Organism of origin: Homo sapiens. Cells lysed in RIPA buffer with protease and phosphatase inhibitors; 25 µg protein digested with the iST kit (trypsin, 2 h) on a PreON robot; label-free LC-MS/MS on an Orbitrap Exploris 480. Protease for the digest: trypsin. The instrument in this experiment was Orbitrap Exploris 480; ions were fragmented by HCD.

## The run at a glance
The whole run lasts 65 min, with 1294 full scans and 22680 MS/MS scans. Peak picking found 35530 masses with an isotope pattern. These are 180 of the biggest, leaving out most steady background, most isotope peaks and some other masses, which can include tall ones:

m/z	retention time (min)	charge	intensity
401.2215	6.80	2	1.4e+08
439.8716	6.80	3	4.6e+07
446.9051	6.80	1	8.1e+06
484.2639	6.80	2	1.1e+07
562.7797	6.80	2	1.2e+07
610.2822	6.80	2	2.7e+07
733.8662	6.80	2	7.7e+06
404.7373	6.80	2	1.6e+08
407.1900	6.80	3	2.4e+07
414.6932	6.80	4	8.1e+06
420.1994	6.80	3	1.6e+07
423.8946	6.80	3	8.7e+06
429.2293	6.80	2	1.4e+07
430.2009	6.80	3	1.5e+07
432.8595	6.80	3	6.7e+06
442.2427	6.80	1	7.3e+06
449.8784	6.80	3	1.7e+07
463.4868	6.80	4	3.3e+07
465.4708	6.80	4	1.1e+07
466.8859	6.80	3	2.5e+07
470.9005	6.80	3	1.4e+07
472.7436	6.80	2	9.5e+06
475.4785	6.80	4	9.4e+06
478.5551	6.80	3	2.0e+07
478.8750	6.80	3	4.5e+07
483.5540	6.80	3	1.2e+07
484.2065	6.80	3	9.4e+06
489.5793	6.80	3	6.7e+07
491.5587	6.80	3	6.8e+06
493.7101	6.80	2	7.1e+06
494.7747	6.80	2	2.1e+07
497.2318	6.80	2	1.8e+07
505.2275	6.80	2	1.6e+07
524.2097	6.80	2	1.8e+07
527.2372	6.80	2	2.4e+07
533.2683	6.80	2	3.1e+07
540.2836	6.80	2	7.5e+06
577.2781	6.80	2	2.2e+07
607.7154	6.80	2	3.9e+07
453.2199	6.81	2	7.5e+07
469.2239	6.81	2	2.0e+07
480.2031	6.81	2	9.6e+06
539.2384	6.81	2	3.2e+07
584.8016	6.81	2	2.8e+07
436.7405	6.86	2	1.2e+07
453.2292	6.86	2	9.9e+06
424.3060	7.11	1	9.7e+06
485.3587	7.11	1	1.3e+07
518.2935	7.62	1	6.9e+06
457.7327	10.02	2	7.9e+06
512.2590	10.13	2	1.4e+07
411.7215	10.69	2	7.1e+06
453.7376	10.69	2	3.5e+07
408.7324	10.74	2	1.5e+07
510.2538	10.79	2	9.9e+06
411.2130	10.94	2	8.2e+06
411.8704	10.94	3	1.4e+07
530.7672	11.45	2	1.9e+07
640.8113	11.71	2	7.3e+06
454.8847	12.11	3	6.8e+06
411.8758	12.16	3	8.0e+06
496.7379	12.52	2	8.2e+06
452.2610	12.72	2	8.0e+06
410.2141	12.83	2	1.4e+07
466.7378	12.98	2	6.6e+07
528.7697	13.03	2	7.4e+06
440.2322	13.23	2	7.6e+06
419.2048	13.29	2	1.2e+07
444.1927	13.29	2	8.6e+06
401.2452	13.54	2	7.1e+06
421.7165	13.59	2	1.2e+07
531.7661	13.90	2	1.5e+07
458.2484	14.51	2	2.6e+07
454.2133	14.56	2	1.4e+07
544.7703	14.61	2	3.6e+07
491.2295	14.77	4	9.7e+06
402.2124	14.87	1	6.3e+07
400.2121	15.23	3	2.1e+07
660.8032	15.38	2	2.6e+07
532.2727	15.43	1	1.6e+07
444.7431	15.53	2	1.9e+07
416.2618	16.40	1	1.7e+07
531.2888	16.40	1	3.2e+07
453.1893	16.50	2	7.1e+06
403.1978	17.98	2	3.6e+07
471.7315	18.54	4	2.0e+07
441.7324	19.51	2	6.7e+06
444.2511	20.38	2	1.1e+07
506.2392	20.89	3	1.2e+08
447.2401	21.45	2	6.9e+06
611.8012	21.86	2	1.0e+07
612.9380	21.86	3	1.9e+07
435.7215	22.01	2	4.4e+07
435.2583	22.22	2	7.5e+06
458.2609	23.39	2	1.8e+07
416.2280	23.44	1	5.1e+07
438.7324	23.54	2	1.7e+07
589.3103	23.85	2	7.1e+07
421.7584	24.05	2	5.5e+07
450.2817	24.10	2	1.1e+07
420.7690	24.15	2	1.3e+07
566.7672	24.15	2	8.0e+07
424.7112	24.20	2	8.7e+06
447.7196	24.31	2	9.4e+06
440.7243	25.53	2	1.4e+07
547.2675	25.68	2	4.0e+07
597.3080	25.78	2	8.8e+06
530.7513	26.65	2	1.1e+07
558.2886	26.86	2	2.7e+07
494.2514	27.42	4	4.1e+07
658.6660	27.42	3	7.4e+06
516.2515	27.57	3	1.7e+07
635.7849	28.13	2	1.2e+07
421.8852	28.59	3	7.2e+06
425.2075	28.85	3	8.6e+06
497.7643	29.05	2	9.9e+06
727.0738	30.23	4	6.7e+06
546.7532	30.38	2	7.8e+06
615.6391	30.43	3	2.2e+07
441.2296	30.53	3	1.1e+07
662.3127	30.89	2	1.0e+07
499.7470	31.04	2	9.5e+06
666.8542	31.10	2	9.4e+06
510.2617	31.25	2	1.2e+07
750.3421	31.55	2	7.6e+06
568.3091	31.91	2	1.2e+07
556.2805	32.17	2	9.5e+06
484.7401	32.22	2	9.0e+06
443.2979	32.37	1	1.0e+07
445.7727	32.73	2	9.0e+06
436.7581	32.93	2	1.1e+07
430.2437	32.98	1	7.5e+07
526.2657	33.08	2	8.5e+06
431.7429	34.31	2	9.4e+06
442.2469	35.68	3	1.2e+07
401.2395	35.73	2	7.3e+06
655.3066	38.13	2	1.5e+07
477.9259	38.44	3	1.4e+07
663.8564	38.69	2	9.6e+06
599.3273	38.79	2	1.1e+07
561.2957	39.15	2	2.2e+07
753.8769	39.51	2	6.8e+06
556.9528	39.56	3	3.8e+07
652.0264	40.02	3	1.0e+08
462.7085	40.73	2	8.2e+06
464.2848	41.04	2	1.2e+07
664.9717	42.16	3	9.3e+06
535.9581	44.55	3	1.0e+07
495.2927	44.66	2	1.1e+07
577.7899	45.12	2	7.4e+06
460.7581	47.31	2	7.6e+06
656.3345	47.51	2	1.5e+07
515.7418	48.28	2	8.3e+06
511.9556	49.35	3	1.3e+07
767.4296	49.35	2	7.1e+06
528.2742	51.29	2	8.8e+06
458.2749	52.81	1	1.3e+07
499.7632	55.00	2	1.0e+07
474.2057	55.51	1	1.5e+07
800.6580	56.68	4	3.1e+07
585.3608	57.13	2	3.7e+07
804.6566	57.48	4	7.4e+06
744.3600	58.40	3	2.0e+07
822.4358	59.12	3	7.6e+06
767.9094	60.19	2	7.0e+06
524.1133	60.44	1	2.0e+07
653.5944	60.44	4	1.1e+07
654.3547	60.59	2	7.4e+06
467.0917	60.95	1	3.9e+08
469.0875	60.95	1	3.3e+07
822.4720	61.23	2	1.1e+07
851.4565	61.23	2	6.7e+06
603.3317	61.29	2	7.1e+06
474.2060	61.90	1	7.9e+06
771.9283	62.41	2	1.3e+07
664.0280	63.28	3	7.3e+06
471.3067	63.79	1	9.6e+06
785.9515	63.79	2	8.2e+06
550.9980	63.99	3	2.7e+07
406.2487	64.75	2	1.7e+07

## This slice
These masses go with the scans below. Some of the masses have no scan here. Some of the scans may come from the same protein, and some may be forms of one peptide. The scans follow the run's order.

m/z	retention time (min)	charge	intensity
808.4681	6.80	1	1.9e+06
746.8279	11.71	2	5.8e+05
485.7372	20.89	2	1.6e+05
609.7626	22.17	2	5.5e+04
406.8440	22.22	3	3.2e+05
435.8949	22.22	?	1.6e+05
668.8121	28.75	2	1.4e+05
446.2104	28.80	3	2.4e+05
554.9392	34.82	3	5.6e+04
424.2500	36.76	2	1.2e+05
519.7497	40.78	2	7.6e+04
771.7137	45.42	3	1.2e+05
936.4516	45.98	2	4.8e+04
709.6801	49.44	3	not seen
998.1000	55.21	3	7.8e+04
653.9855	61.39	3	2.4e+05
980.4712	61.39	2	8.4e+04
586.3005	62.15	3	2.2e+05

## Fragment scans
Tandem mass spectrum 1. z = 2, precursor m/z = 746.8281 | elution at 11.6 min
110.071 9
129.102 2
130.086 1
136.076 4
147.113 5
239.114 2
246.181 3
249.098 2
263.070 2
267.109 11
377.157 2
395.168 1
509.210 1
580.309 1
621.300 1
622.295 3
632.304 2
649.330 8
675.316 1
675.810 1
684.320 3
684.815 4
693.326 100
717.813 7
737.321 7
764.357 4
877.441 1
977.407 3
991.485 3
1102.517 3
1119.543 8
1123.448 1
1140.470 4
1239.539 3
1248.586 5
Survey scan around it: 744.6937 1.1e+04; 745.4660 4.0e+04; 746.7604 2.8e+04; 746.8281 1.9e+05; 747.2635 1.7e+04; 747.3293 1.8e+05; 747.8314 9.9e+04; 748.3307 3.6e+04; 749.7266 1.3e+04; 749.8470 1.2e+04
What each peak is: none
Candidate: unknown

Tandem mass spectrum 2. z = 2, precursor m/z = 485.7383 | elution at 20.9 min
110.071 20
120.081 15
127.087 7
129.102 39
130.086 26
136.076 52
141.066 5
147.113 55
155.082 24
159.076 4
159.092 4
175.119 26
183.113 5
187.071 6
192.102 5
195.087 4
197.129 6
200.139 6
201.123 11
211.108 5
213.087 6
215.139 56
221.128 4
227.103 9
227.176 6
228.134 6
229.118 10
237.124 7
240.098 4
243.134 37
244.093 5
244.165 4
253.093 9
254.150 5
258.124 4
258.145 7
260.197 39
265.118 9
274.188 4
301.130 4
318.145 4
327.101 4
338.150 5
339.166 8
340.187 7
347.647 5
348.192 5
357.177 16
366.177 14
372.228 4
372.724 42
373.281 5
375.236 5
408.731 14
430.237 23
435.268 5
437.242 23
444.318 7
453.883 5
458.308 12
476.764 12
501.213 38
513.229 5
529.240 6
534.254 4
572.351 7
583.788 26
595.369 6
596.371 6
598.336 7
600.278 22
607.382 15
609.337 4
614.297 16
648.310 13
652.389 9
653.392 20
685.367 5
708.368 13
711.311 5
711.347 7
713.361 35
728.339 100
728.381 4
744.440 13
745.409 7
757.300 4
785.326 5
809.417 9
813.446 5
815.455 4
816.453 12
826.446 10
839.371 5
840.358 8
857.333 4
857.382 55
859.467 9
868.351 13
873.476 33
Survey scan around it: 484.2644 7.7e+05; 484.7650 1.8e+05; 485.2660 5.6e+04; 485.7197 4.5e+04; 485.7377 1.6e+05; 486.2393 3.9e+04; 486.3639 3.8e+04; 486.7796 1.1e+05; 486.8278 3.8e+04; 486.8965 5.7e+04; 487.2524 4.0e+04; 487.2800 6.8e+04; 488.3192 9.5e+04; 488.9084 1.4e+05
What each peak is:
175.119 → y1 +R
338.150 → y2 +M(diox)
501.213 → y3 +Y
614.297 → y4 +I
728.339 → y5 +N
857.382 → y6 +E
243.134 → b2 +IE
357.177 → b3 +N
711.311 → y5-NH3
839.371 → y6-H2O
840.358 → y6-NH3
339.166 → b3-H2O
215.139 → a2
136.076 → Imm-Y
Candidate: IENIYM(diox)R, probability 0.90
From: Long-chain-fatty-acid--CoA ligase 1 (ACSL1, P33121)

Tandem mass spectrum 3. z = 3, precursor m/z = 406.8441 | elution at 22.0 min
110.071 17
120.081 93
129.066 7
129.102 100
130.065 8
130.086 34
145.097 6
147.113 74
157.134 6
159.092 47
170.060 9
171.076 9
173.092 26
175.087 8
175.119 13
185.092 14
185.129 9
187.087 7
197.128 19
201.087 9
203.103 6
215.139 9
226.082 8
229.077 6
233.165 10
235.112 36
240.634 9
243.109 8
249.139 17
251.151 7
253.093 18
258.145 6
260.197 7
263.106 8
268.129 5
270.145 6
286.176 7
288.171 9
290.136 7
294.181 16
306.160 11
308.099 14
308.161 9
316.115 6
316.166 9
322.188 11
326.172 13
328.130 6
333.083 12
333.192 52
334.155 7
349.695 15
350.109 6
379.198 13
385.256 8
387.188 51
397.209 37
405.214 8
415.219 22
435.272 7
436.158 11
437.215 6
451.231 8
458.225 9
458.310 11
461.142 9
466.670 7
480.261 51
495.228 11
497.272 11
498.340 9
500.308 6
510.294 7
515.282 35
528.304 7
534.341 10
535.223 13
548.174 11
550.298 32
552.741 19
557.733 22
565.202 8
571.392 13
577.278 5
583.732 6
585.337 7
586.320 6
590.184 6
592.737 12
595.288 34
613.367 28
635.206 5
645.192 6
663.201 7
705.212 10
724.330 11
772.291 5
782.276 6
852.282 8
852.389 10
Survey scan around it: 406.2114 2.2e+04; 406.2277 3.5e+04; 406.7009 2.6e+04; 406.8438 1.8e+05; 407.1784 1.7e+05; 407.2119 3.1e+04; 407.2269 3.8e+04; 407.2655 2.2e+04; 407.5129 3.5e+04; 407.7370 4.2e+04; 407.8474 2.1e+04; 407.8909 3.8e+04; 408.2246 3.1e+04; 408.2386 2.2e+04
What each peak is:
147.113 → y1 +K
333.192 → y2 +W
480.261 → y3 +F
240.634 → y3 2+
595.288 → y4 +D
724.330 → y5 +E
852.389 → y6 +Q
495.228 → y7 2+ +H
552.741 → y8 2+ +D
129.102 → y1-H2O
130.086 → y1-NH3
316.166 → y2-NH3
577.278 → y4-H2O
350.109 → b3-NH3
110.071 → Imm-H
120.081 → Imm-F
159.092 → Imm-W
Candidate: NDHQEDFWK, probability 0.99
From: Aminopeptidase B (RNPEP, Q9H4A4)

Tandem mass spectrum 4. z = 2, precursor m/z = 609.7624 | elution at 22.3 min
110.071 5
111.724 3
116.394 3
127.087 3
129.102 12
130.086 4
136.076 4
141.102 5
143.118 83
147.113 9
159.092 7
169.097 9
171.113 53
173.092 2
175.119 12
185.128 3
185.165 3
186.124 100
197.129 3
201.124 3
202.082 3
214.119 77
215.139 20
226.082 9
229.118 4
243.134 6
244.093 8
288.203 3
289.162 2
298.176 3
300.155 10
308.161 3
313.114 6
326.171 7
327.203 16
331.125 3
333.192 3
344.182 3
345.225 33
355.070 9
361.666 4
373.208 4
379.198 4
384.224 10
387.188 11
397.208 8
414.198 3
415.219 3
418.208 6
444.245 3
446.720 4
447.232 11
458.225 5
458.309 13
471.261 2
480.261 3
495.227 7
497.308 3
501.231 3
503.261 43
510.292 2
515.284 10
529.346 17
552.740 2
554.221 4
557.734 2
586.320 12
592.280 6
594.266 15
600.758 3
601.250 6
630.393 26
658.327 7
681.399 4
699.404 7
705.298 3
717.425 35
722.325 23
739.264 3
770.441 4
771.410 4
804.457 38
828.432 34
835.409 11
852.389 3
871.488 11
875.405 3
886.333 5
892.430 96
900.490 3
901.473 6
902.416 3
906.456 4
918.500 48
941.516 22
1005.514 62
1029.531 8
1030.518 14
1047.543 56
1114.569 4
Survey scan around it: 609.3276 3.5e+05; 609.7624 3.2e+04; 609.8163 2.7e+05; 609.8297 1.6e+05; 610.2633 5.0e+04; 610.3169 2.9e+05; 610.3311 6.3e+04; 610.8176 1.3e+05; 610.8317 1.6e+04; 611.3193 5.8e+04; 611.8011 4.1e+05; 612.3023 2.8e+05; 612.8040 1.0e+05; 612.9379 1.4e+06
Same neutral mass as scan 3, at another charge and at about the same time. Recurring here: that scan's y1, y2, y3, y6, y7 2+ and y8 2+.
What each peak is:
147.113 → y1 +K
333.192 → y2 +W
480.261 → y3 +F
852.389 → y6 +QED
495.227 → y7 2+ +H
552.740 → y8 2+ +D
739.264 → b6
886.333 → b7 +F
129.102 → y1-H2O
130.086 → y1-NH3
202.082 → a2
600.758 → prec-H2O 2+
601.250 → prec-NH3 2+
110.071 → Imm-H
159.092 → Imm-W
Candidate: NDHQEDFWK, probability 0.90
From: Aminopeptidase B (RNPEP, Q9H4A4)

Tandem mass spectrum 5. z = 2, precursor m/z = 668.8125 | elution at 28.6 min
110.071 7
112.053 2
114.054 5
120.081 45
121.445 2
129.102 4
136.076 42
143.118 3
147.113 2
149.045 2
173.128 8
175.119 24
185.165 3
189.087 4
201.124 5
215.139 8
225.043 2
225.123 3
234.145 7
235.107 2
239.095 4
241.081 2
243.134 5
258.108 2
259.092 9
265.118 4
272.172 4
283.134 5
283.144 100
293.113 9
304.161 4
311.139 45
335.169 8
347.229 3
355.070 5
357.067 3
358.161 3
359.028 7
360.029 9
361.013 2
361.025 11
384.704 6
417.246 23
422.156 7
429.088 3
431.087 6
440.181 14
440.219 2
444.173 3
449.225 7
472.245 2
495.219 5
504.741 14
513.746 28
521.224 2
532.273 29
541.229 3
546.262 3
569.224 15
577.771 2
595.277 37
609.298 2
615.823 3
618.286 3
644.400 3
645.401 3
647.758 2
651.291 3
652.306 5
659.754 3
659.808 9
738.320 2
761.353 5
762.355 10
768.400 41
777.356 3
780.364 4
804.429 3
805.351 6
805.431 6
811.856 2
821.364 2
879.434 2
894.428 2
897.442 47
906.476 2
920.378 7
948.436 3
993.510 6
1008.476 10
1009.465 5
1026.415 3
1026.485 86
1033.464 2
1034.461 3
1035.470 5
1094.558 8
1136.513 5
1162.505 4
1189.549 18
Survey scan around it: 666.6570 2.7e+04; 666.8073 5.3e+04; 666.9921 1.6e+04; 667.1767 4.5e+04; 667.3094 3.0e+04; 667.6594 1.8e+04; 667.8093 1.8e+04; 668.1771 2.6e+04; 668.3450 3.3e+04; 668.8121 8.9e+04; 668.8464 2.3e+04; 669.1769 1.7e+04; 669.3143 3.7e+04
What each peak is:
175.119 → y1 +R
304.161 → y2 +E
417.246 → y3 +L
532.273 → y4 +D
335.169 → y5 2+ +H
768.400 → y6 +V
384.704 → y6 2+
897.442 → y7 +E
449.225 → y7 2+
1026.485 → y8 +E
513.746 → y8 2+
1189.549 → y9 +Y
595.277 → y9 2+
311.139 → b2 +FY
440.181 → b3 +E
569.224 → b4 +E
805.351 → b6 +VH
920.378 → b7 +D
1033.464 → b8 +L
1162.505 → b9 +E
652.306 → y5-NH3
879.434 → y7-H2O
440.219 → y7-H2O 2+
1008.476 → y8-H2O
1009.465 → y8-NH3
504.741 → y8-H2O 2+
283.144 → a2
541.229 → a4
777.356 → a6
659.808 → prec-H2O 2+
215.139 → int. LE-CO
225.123 → int. LE-H2O
241.081 → int. EE-H2O
243.134 → int. LE
259.092 → int. EE
265.118 → int. YE-CO
293.113 → int. YE
358.161 → int. EEV
422.156 → int. YEE
495.219 → int. EEVH
521.224 → int. YEEV
110.071 → Imm-H
120.081 → Imm-F
136.076 → Imm-Y
Candidate: FYEEVHDLER, probability 0.99
From: Nucleosome assembly protein 1-like 1 (NAP1L1, P55209) (or a close relative)

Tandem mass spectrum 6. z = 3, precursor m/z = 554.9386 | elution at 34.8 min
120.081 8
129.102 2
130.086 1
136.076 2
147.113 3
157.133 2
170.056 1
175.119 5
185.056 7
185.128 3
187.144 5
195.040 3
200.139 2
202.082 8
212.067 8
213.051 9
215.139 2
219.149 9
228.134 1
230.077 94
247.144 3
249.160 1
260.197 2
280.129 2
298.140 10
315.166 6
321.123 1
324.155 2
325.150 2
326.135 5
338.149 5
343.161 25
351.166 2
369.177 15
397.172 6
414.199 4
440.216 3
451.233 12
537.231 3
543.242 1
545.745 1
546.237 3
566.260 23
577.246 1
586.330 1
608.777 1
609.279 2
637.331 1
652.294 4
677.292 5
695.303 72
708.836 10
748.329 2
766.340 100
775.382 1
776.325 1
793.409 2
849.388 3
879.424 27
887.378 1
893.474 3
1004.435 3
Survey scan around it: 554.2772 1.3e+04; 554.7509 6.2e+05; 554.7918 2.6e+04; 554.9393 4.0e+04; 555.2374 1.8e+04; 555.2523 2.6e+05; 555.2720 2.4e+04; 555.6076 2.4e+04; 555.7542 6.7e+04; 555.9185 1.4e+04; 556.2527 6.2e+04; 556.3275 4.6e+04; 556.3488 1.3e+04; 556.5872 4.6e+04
What each peak is:
147.113 → y1 +K
577.246 → y5
887.378 → y7 +FY
608.777 → y10 2+ +SGK(cam)
652.294 → y11 2+ +S
708.836 → y12 2+ +L
247.144 → b2 +FV
129.102 → y1-H2O
130.086 → y1-NH3
219.149 → a2
120.081 → Imm-F
136.076 → Imm-Y
609.279 → y10 2+ isotope
Candidate: FVLSSGK(cam)FYGDEEK, probability 0.35
From: Calreticulin (CALR, P27797), if the peptide is right

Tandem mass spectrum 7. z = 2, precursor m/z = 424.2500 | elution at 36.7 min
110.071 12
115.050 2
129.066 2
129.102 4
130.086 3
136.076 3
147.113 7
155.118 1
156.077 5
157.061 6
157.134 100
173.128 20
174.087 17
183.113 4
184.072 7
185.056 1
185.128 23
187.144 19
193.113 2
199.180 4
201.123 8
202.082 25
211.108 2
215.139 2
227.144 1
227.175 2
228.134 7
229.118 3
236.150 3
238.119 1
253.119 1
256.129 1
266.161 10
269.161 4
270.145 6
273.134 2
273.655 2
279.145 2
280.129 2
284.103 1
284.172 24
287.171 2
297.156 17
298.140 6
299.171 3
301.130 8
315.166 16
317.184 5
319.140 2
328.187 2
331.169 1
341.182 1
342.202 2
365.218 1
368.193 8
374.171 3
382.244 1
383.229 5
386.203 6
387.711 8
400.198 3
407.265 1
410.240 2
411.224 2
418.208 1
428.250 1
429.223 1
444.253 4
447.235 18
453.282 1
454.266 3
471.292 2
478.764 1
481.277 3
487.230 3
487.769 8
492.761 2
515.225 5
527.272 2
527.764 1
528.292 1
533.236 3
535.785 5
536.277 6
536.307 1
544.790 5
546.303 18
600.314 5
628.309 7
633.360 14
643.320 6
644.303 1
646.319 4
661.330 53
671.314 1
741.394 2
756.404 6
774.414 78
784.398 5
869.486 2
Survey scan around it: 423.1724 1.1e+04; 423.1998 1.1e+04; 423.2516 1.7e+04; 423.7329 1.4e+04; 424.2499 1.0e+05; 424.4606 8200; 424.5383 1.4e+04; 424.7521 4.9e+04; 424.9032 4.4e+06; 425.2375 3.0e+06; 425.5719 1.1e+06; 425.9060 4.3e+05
What each peak is:
147.113 → y1 +K
407.265 → y3 +FI
536.307 → y4 +E
633.360 → y5 +P
317.184 → y5 2+
215.139 → b2 +TL
129.102 → y1-H2O
130.086 → y1-NH3
187.144 → a2
Candidate: TLPEFIK, probability 0.85
From: Protein THEMIS2 (THEMIS2, Q5TEJ8)
Likely co-fragmented peptide: ALNSIIDVYHK (3+), giving b2 185.128, y2 284.172, b3 299.171, b4 386.203, y3 447.235, y4 546.303, y5 661.330, y6 774.414

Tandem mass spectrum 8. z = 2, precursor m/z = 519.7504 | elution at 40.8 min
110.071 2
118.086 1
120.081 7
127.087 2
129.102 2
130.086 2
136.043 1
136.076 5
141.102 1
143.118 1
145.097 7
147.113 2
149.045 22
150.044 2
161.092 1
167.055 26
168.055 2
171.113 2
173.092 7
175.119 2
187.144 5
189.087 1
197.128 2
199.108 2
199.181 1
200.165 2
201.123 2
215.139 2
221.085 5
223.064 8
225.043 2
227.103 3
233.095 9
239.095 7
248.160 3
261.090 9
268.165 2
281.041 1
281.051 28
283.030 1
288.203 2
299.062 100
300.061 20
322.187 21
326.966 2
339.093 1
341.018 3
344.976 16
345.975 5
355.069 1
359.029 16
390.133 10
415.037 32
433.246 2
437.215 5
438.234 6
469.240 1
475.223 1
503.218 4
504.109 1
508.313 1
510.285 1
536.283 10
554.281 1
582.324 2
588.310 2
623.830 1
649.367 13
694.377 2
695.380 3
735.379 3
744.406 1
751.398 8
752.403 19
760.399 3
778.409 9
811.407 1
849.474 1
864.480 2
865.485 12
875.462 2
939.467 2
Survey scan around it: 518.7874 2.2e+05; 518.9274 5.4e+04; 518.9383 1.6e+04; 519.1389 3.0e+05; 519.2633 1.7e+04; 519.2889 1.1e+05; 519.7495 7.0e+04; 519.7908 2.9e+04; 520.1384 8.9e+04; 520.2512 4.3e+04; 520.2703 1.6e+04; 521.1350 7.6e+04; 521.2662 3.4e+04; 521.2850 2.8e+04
What each peak is:
175.119 → y1 +R
322.187 → y2 +F
437.215 → y3 +D
536.283 → y4 +V
649.367 → y5 +L
778.409 → y6 +E
875.462 → y7 +P
438.234 → y7 2+
261.090 → b2 +M(diox)P
390.133 → b3 +E
503.218 → b4 +L
760.399 → y6-H2O
136.043 → a1
233.095 → a2
475.223 → a4
554.281 → int. PELVD
120.081 → Imm-F
Candidate: M(diox)PELVDFR, probability 0.90
From: Long-chain-fatty-acid--CoA ligase 1 (ACSL1, P33121)

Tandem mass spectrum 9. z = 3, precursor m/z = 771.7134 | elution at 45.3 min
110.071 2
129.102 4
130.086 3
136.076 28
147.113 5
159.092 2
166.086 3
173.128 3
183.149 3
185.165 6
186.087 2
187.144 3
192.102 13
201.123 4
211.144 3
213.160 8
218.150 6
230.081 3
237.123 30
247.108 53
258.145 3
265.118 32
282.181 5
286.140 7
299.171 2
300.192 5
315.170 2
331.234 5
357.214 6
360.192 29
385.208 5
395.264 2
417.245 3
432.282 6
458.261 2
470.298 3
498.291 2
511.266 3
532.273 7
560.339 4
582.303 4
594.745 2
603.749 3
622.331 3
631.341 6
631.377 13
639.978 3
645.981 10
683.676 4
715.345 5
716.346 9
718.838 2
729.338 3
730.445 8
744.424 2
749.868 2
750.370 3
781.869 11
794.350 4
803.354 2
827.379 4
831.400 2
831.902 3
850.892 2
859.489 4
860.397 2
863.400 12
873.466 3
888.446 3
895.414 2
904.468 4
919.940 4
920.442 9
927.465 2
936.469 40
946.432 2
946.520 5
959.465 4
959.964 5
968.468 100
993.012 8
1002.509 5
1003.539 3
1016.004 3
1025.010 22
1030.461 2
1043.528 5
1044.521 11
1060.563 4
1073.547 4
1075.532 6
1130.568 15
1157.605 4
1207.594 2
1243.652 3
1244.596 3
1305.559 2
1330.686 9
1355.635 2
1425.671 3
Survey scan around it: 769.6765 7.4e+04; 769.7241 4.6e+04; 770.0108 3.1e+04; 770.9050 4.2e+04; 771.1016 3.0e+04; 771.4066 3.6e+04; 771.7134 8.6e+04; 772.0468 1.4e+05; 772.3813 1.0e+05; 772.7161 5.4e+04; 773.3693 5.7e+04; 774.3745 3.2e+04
What each peak is:
147.113 → y1 +K
218.150 → y2 +A
331.234 → y3 +L
432.282 → y4 +T
560.339 → y5 +Q
631.377 → y6 +A
730.445 → y7 +V
859.489 → y8 +E
946.520 → y9 +S
1003.539 → y10 +G
1060.563 → y11 +G
1207.594 → y12 +M(ox)
1425.671 → y14 +AM(ox)
781.869 → y15 2+ +H
863.400 → y16 2+ +Y
919.940 → y17 2+ +L
968.468 → y18 2+ +P
645.981 → y18 3+
1025.010 → y19 2+ +L
683.676 → y19 3+
1075.532 → y20 2+ +T
265.118 → b2 +YT
129.102 → y1-H2O
130.086 → y1-NH3
201.123 → y2-NH3
357.214 → y7-NH3 2+
1043.528 → y11-NH3
749.868 → y15-CH4SO 2+
831.400 → y16-CH4SO 2+
936.469 → y18-CH4SO 2+
959.465 → y18-H2O 2+
959.964 → y18-NH3 2+
993.012 → y19-CH4SO 2+
1016.004 → y19-H2O 2+
247.108 → b2-H2O
360.192 → b3-H2O
237.123 → a2
183.149 → int. LP-CO
211.144 → int. LP
299.171 → int. VAQ
511.266 → int. PLYH
582.303 → int. PLYHA
729.338 → int. PLYHAM(ox)
110.071 → Imm-H
136.076 → Imm-Y
750.370 → y15-CH4SO 2+ isotope
831.902 → y16-CH4SO 2+ isotope
Candidate: YTLPLYHAM(ox)M(ox)GGSEVAQTLAK, probability 0.99
From: Aminopeptidase B (RNPEP, Q9H4A4)
Likely co-fragmented peptide: LGDVISIQPC(cam)PDVK (2+), giving b3 286.140, b4 385.208, y4 458.261, b5 498.291, y6 715.345

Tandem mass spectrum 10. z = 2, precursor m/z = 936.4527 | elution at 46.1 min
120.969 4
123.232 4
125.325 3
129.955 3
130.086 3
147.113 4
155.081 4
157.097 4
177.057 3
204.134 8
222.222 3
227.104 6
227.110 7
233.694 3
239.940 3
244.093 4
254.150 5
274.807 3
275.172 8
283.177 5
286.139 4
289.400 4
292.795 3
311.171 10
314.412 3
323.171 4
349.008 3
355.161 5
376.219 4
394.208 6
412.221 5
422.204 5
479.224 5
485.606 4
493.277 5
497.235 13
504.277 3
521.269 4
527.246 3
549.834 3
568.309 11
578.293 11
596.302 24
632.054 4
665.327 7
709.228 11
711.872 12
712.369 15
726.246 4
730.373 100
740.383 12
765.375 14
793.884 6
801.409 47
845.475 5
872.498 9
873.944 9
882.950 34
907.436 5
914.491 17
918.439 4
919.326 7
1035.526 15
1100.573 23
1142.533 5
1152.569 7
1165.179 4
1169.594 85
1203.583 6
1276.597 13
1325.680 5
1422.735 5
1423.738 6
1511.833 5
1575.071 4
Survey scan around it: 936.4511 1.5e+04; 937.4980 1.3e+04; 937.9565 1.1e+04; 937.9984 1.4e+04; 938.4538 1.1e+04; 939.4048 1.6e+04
What each peak is:
147.113 → y1 +K
204.134 → y2 +G
275.172 → y3 +A
376.219 → y4 +T
504.277 → y5 +Q
730.373 → y7 +PE
801.409 → y8 +A
914.491 → y9 +L
1276.597 → y11 +C(cam)W(ox)
765.375 → y14 2+ +PGV
793.884 → y15 2+ +G
157.097 → b2 +VG
286.139 → b3 +E
497.235 → b6 +GPG
596.302 → b7 +V
1142.533 → b11
130.086 → y1-NH3
422.204 → b5-H2O
479.224 → b6-H2O
578.293 → b7-H2O
568.309 → a7
155.081 → int. GP
227.104 → int. PE
244.093 → int. GEG
254.150 → int. PGV
311.171 → int. GPGV
355.161 → int. PEQ
527.246 → int. PEQTA
Candidate: VGEGPGVC(cam)W(ox)LAPEQTAGK, probability 0.90
From: Aminopeptidase B (RNPEP, Q9H4A4)

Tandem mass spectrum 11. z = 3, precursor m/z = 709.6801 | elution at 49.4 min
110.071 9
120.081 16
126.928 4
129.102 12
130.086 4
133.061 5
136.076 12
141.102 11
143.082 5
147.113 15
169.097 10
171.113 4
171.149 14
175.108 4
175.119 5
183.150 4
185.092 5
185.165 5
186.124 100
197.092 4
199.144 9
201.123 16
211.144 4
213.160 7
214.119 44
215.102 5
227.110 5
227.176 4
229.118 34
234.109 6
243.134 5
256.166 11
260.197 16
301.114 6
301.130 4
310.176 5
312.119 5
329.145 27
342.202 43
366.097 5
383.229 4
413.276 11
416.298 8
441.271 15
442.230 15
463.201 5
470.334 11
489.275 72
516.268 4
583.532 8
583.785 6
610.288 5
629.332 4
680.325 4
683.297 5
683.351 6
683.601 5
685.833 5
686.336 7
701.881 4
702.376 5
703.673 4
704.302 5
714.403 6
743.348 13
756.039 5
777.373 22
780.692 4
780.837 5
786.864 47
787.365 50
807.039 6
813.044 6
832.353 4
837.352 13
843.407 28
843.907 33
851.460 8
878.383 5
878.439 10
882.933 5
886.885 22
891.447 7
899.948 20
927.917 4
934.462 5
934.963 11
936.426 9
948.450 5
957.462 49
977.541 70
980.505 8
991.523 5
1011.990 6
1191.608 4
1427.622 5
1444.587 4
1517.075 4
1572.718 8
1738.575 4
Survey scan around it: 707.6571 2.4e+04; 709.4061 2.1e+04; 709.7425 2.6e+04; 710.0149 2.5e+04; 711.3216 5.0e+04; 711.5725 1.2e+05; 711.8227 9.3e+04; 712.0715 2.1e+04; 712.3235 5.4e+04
What each peak is:
147.113 → y1 +K
260.197 → y2 +L
470.334 → y4 +PI
714.403 → y6 +DE
851.460 → y7 +H
980.505 → y8 +E
685.833 → y11 2+ +M(diox)VQ
743.348 → y12 2+ +D
1572.718 → y13 +S
786.864 → y13 2+
843.407 → y14 2+ +L
899.948 → y15 2+ +L
957.462 → y16 2+ +D
214.119 → b2 +NV
329.145 → b3 +D
442.230 → b4 +L
129.102 → y1-H2O
130.086 → y1-NH3
948.450 → y16-H2O 2+
197.092 → b2-NH3
312.119 → b3-NH3
186.124 → a2
703.673 → prec-H2O 3+
342.202 → int. DLL
366.097 → int. SDM(diox)
441.271 → int. VDLL
110.071 → Imm-H
686.336 → y11 2+ isotope
787.365 → y13 2+ isotope
843.907 → y14 2+ isotope
Candidate: NVDLLSDM(diox)VQEHDEPILK, probability 0.90
From: Nucleosome assembly protein 1-like 1 (NAP1L1, P55209)

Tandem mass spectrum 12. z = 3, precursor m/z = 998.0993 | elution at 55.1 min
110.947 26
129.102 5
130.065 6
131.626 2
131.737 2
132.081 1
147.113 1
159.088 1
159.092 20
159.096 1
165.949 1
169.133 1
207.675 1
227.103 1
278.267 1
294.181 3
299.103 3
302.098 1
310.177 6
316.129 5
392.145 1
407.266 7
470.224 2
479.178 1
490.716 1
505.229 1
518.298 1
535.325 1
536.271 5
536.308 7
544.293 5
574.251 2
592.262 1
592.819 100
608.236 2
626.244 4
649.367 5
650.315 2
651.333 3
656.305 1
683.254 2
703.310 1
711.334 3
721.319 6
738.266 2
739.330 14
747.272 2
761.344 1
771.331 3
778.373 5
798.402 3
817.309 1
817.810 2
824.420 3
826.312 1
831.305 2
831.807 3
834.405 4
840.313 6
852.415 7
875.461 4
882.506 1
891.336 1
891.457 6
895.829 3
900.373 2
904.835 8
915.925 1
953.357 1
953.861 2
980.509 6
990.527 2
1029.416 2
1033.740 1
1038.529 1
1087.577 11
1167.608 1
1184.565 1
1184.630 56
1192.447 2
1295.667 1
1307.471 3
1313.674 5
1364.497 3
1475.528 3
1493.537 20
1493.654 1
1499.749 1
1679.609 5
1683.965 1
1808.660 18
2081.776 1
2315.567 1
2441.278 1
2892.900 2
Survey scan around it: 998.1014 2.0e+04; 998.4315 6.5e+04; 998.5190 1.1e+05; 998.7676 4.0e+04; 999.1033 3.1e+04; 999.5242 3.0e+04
What each peak is:
147.113 → y1 +K
310.177 → y2 +Y
536.271 → y4 +PE
650.315 → y5 +N
778.373 → y6 +Q
891.457 → y7 +I
990.527 → y8 +V
1087.577 → y9 +P
544.293 → y9 2+
1184.630 → y10 +P
592.819 → y10 2+
1313.674 → y11 +E
1499.749 → y12 +W
470.224 → b4
656.305 → b5 +W
771.331 → b6 +D
900.373 → b7 +E
1029.416 → b8 +E
1192.447 → b9 +M(diox)
1307.471 → b10 +D
1364.497 → b11 +G
1493.537 → b12 +E
747.272 → b12 2+
1679.609 → b13 +W
840.313 → b13 2+
1808.660 → b14 +E
904.835 → b14 2+
953.357 → b15 2+ +P
129.102 → y1-H2O
761.344 → y6-NH3
1167.608 → y10-NH3
1295.667 → y11-H2O
834.405 → y14-H2O 2+
227.103 → b4-NH3 2+
1475.528 → b12-H2O
738.266 → b12-H2O 2+
831.305 → b13-H2O 2+
831.807 → b13-NH3 2+
895.829 → b14-H2O 2+
294.181 → int. PPV
302.098 → int. DGE
316.129 → int. EW
407.266 → int. PPVI
535.325 → int. PPVIQ
649.367 → int. PPVIQN
159.092 → Imm-W
953.861 → b15 2+ isotope
Candidate: KPEDWDEEM(diox)DGEWEPPVIQNPEYK, probability 0.90
From: Calreticulin (CALR, P27797)

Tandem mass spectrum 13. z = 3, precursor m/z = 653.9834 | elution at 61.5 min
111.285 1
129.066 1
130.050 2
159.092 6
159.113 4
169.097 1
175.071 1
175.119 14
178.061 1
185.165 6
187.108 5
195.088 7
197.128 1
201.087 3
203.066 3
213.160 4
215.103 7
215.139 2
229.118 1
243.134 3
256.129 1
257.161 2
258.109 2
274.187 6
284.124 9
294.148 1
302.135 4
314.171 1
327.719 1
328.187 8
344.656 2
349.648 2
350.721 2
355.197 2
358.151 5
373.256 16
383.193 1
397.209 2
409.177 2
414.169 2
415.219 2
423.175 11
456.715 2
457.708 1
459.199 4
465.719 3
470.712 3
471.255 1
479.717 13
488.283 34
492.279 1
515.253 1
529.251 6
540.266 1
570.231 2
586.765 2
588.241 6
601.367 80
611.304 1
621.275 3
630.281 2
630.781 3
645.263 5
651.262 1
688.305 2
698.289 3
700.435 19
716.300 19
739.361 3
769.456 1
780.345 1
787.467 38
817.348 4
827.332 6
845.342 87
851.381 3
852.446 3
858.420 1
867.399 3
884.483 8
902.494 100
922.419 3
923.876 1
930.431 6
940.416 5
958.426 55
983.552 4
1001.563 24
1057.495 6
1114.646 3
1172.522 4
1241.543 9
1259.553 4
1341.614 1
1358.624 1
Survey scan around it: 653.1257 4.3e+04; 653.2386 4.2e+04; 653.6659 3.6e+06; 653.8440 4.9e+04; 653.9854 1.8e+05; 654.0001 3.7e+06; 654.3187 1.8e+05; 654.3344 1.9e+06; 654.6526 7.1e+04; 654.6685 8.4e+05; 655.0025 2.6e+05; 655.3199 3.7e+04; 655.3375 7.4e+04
What each peak is:
294.148 → y2 +M(ox)K
409.177 → y3 +D
780.345 → y6 +EEL
851.381 → y7 +A
922.419 → y8 +A
169.097 → b2 +PA
540.266 → b5 +EEL
611.304 → b6 +A
739.361 → b7 +Q
852.446 → b8 +L
858.420 → y8-CH4SO
159.092 → Imm-W
Candidate: PAEELAQLWAAEELDM(ox)K, probability 0.80
From: Aminopeptidase B (RNPEP, Q9H4A4), if the peptide is right

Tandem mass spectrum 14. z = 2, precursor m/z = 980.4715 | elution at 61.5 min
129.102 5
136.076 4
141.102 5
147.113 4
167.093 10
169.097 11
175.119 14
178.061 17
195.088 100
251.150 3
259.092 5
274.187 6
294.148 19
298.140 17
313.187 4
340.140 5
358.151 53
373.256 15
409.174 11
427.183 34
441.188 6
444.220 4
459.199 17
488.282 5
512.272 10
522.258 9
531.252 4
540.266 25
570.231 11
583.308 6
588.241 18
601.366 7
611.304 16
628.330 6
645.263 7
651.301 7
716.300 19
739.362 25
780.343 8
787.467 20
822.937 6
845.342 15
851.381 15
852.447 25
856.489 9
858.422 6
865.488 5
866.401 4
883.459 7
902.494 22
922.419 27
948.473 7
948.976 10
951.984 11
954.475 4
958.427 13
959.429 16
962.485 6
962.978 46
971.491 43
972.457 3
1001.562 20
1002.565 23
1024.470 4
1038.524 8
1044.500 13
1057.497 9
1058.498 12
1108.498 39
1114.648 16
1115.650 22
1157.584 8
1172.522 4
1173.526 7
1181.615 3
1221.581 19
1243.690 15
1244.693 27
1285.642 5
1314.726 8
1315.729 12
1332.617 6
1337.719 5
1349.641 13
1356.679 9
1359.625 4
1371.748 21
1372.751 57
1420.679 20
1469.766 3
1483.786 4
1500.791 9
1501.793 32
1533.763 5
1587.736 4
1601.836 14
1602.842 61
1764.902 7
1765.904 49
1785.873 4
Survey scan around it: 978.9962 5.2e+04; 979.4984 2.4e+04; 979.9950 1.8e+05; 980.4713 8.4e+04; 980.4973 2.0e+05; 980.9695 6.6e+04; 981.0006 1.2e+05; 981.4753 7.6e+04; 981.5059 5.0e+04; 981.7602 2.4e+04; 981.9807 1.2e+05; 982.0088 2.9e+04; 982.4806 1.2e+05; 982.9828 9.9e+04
What each peak is:
147.113 → y1 +K
294.148 → y2 +M(ox)
409.174 → y3 +D
522.258 → y4 +L
651.301 → y5 +E
780.343 → y6 +E
851.381 → y7 +A
922.419 → y8 +A
1108.498 → y9 +W
1221.581 → y10 +L
1349.641 → y11 +Q
1420.679 → y12 +A
1533.763 → y13 +L
169.097 → b2 +PA
298.140 → b3 +E
427.183 → b4 +E
540.266 → b5 +L
611.304 → b6 +A
739.362 → b7 +Q
852.447 → b8 +L
1038.524 → b9 +W
129.102 → y1-H2O
858.422 → y8-CH4SO
1044.500 → y9-CH4SO
1157.584 → y10-CH4SO
1285.642 → y11-CH4SO
1332.617 → y11-NH3
1356.679 → y12-CH4SO
1469.766 → y13-CH4SO
141.102 → a2
512.272 → a5
583.308 → a6
948.473 → prec-CH4SO 2+
313.187 → int. LAQ
948.976 → prec-CH4SO 2+ isotope
Candidate: PAEELAQLWAAEELDM(ox)K, probability 0.99
From: Aminopeptidase B (RNPEP, Q9H4A4)

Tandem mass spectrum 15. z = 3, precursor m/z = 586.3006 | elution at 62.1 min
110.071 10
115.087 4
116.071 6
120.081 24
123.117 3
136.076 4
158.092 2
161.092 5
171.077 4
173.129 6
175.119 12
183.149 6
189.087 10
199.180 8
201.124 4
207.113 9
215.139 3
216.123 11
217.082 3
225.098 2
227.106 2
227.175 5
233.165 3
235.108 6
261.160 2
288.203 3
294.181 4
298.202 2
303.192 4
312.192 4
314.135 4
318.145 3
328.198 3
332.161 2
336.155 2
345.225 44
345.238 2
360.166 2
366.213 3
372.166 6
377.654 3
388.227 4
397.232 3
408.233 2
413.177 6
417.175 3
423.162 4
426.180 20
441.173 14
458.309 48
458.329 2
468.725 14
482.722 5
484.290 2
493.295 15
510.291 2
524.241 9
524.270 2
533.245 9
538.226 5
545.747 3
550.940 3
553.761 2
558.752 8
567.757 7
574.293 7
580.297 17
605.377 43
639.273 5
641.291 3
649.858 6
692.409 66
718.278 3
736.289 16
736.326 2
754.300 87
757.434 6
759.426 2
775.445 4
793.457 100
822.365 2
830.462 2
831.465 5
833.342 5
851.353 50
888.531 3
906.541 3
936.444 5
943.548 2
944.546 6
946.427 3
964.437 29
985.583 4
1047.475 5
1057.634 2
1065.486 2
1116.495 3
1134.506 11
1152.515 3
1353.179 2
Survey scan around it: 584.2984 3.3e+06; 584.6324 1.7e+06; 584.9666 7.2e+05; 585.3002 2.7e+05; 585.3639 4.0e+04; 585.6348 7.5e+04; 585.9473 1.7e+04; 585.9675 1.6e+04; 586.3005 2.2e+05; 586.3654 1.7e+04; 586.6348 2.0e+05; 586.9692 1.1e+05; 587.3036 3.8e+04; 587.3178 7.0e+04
What each peak is:
175.119 → y1 +R
288.203 → y2 +L
345.225 → y3 +G
458.309 → y4 +L
605.377 → y5 +F
303.192 → y5 2+
692.409 → y6 +S
793.457 → y7 +T
397.232 → y7 2+
906.541 → y8 +L
217.082 → b2 +DT
441.173 → b4 +SH
538.226 → b5 +P
639.273 → b6 +T
754.300 → b7 +D
377.654 → b7 2+
851.353 → b8 +P
426.180 → b8 2+
964.437 → b9 +L
482.722 → b9 2+
1065.486 → b10 +T
533.245 → b10 2+
1152.515 → b11 +S
158.092 → y1-NH3
328.198 → y3-NH3
775.445 → y7-H2O
388.227 → y7-H2O 2+
888.531 → y8-H2O
985.583 → y9-H2O
493.295 → y9-H2O 2+
649.858 → y12-H2O 2+
423.162 → b4-H2O
736.289 → b7-H2O
833.342 → b8-H2O
417.175 → b8-H2O 2+
946.427 → b9-H2O
1047.475 → b10-H2O
524.241 → b10-H2O 2+
1134.506 → b11-H2O
567.757 → b11-H2O 2+
641.291 → b12-H2O 2+
189.087 → a2
413.177 → a4
936.444 → a9
580.297 → prec-H2O 3+
207.113 → int. SF-CO
215.139 → int. LT
225.098 → int. SH
233.165 → int. FL-CO
235.108 → int. SF
261.160 → int. FL
294.181 → int. PLT-H2O
312.192 → int. PLT
314.135 → int. PTD
318.145 → int. TSF-H2O
336.155 → int. TSF
524.270 → int. PTDPL
110.071 → Imm-H
120.081 → Imm-F
Candidate: DTSHPTDPLTSFLGLR, probability 0.99
From: Protein THEMIS2 (THEMIS2, Q5TEJ8)

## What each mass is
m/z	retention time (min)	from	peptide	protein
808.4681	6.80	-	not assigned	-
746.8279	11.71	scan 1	not assigned	-
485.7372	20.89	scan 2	IENIYM(diox)R	ACSL1
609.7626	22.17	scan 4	NDHQEDFWK	RNPEP
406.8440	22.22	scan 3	NDHQEDFWK	RNPEP
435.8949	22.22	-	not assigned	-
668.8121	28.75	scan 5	FYEEVHDLER	NAP1L1 (or a close relative)
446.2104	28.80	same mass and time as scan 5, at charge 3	FYEEVHDLER	NAP1L1 (or a close relative)
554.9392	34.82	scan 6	FVLSSGK(cam)FYGDEEK (only a guess)	CALR, if the peptide is right
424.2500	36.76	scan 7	TLPEFIK	THEMIS2
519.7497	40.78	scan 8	M(diox)PELVDFR	ACSL1
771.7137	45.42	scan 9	YTLPLYHAM(ox)M(ox)GGSEVAQTLAK	RNPEP
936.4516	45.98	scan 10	VGEGPGVC(cam)W(ox)LAPEQTAGK	RNPEP
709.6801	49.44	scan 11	NVDLLSDM(diox)VQEHDEPILK	NAP1L1
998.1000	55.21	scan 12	KPEDWDEEM(diox)DGEWEPPVIQNPEYK	CALR
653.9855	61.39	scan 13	PAEELAQLWAAEELDM(ox)K (uncertain)	RNPEP, if the peptide is right
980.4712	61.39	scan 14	PAEELAQLWAAEELDM(ox)K	RNPEP
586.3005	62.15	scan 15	DTSHPTDPLTSFLGLR	THEMIS2

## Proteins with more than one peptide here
- Scans 2 and 8: 2 peptides of Long-chain-fatty-acid--CoA ligase 1 (ACSL1, P33121). These scans cover residues 12-19 and 573-579 of its 698 residues.
- Scans 3, 4, 9, 10 and 14: 4 peptides of Aminopeptidase B (RNPEP, Q9H4A4). These scans cover residues 144-161, 504-520, 582-590 and 603-623 of its 650 residues. Scan 13 may belong here too.
- Scans 5 and 11: 2 peptides of Nucleosome assembly protein 1-like 1 (NAP1L1, P55209). These scans cover residues 95-104 and 177-194 of its 391 residues. 1 of the peptides could also come from a close relative.
- Scans 7 and 15: 2 peptides of Protein THEMIS2 (THEMIS2, Q5TEJ8). These scans cover residues 461-476 and 593-599 of its 643 residues.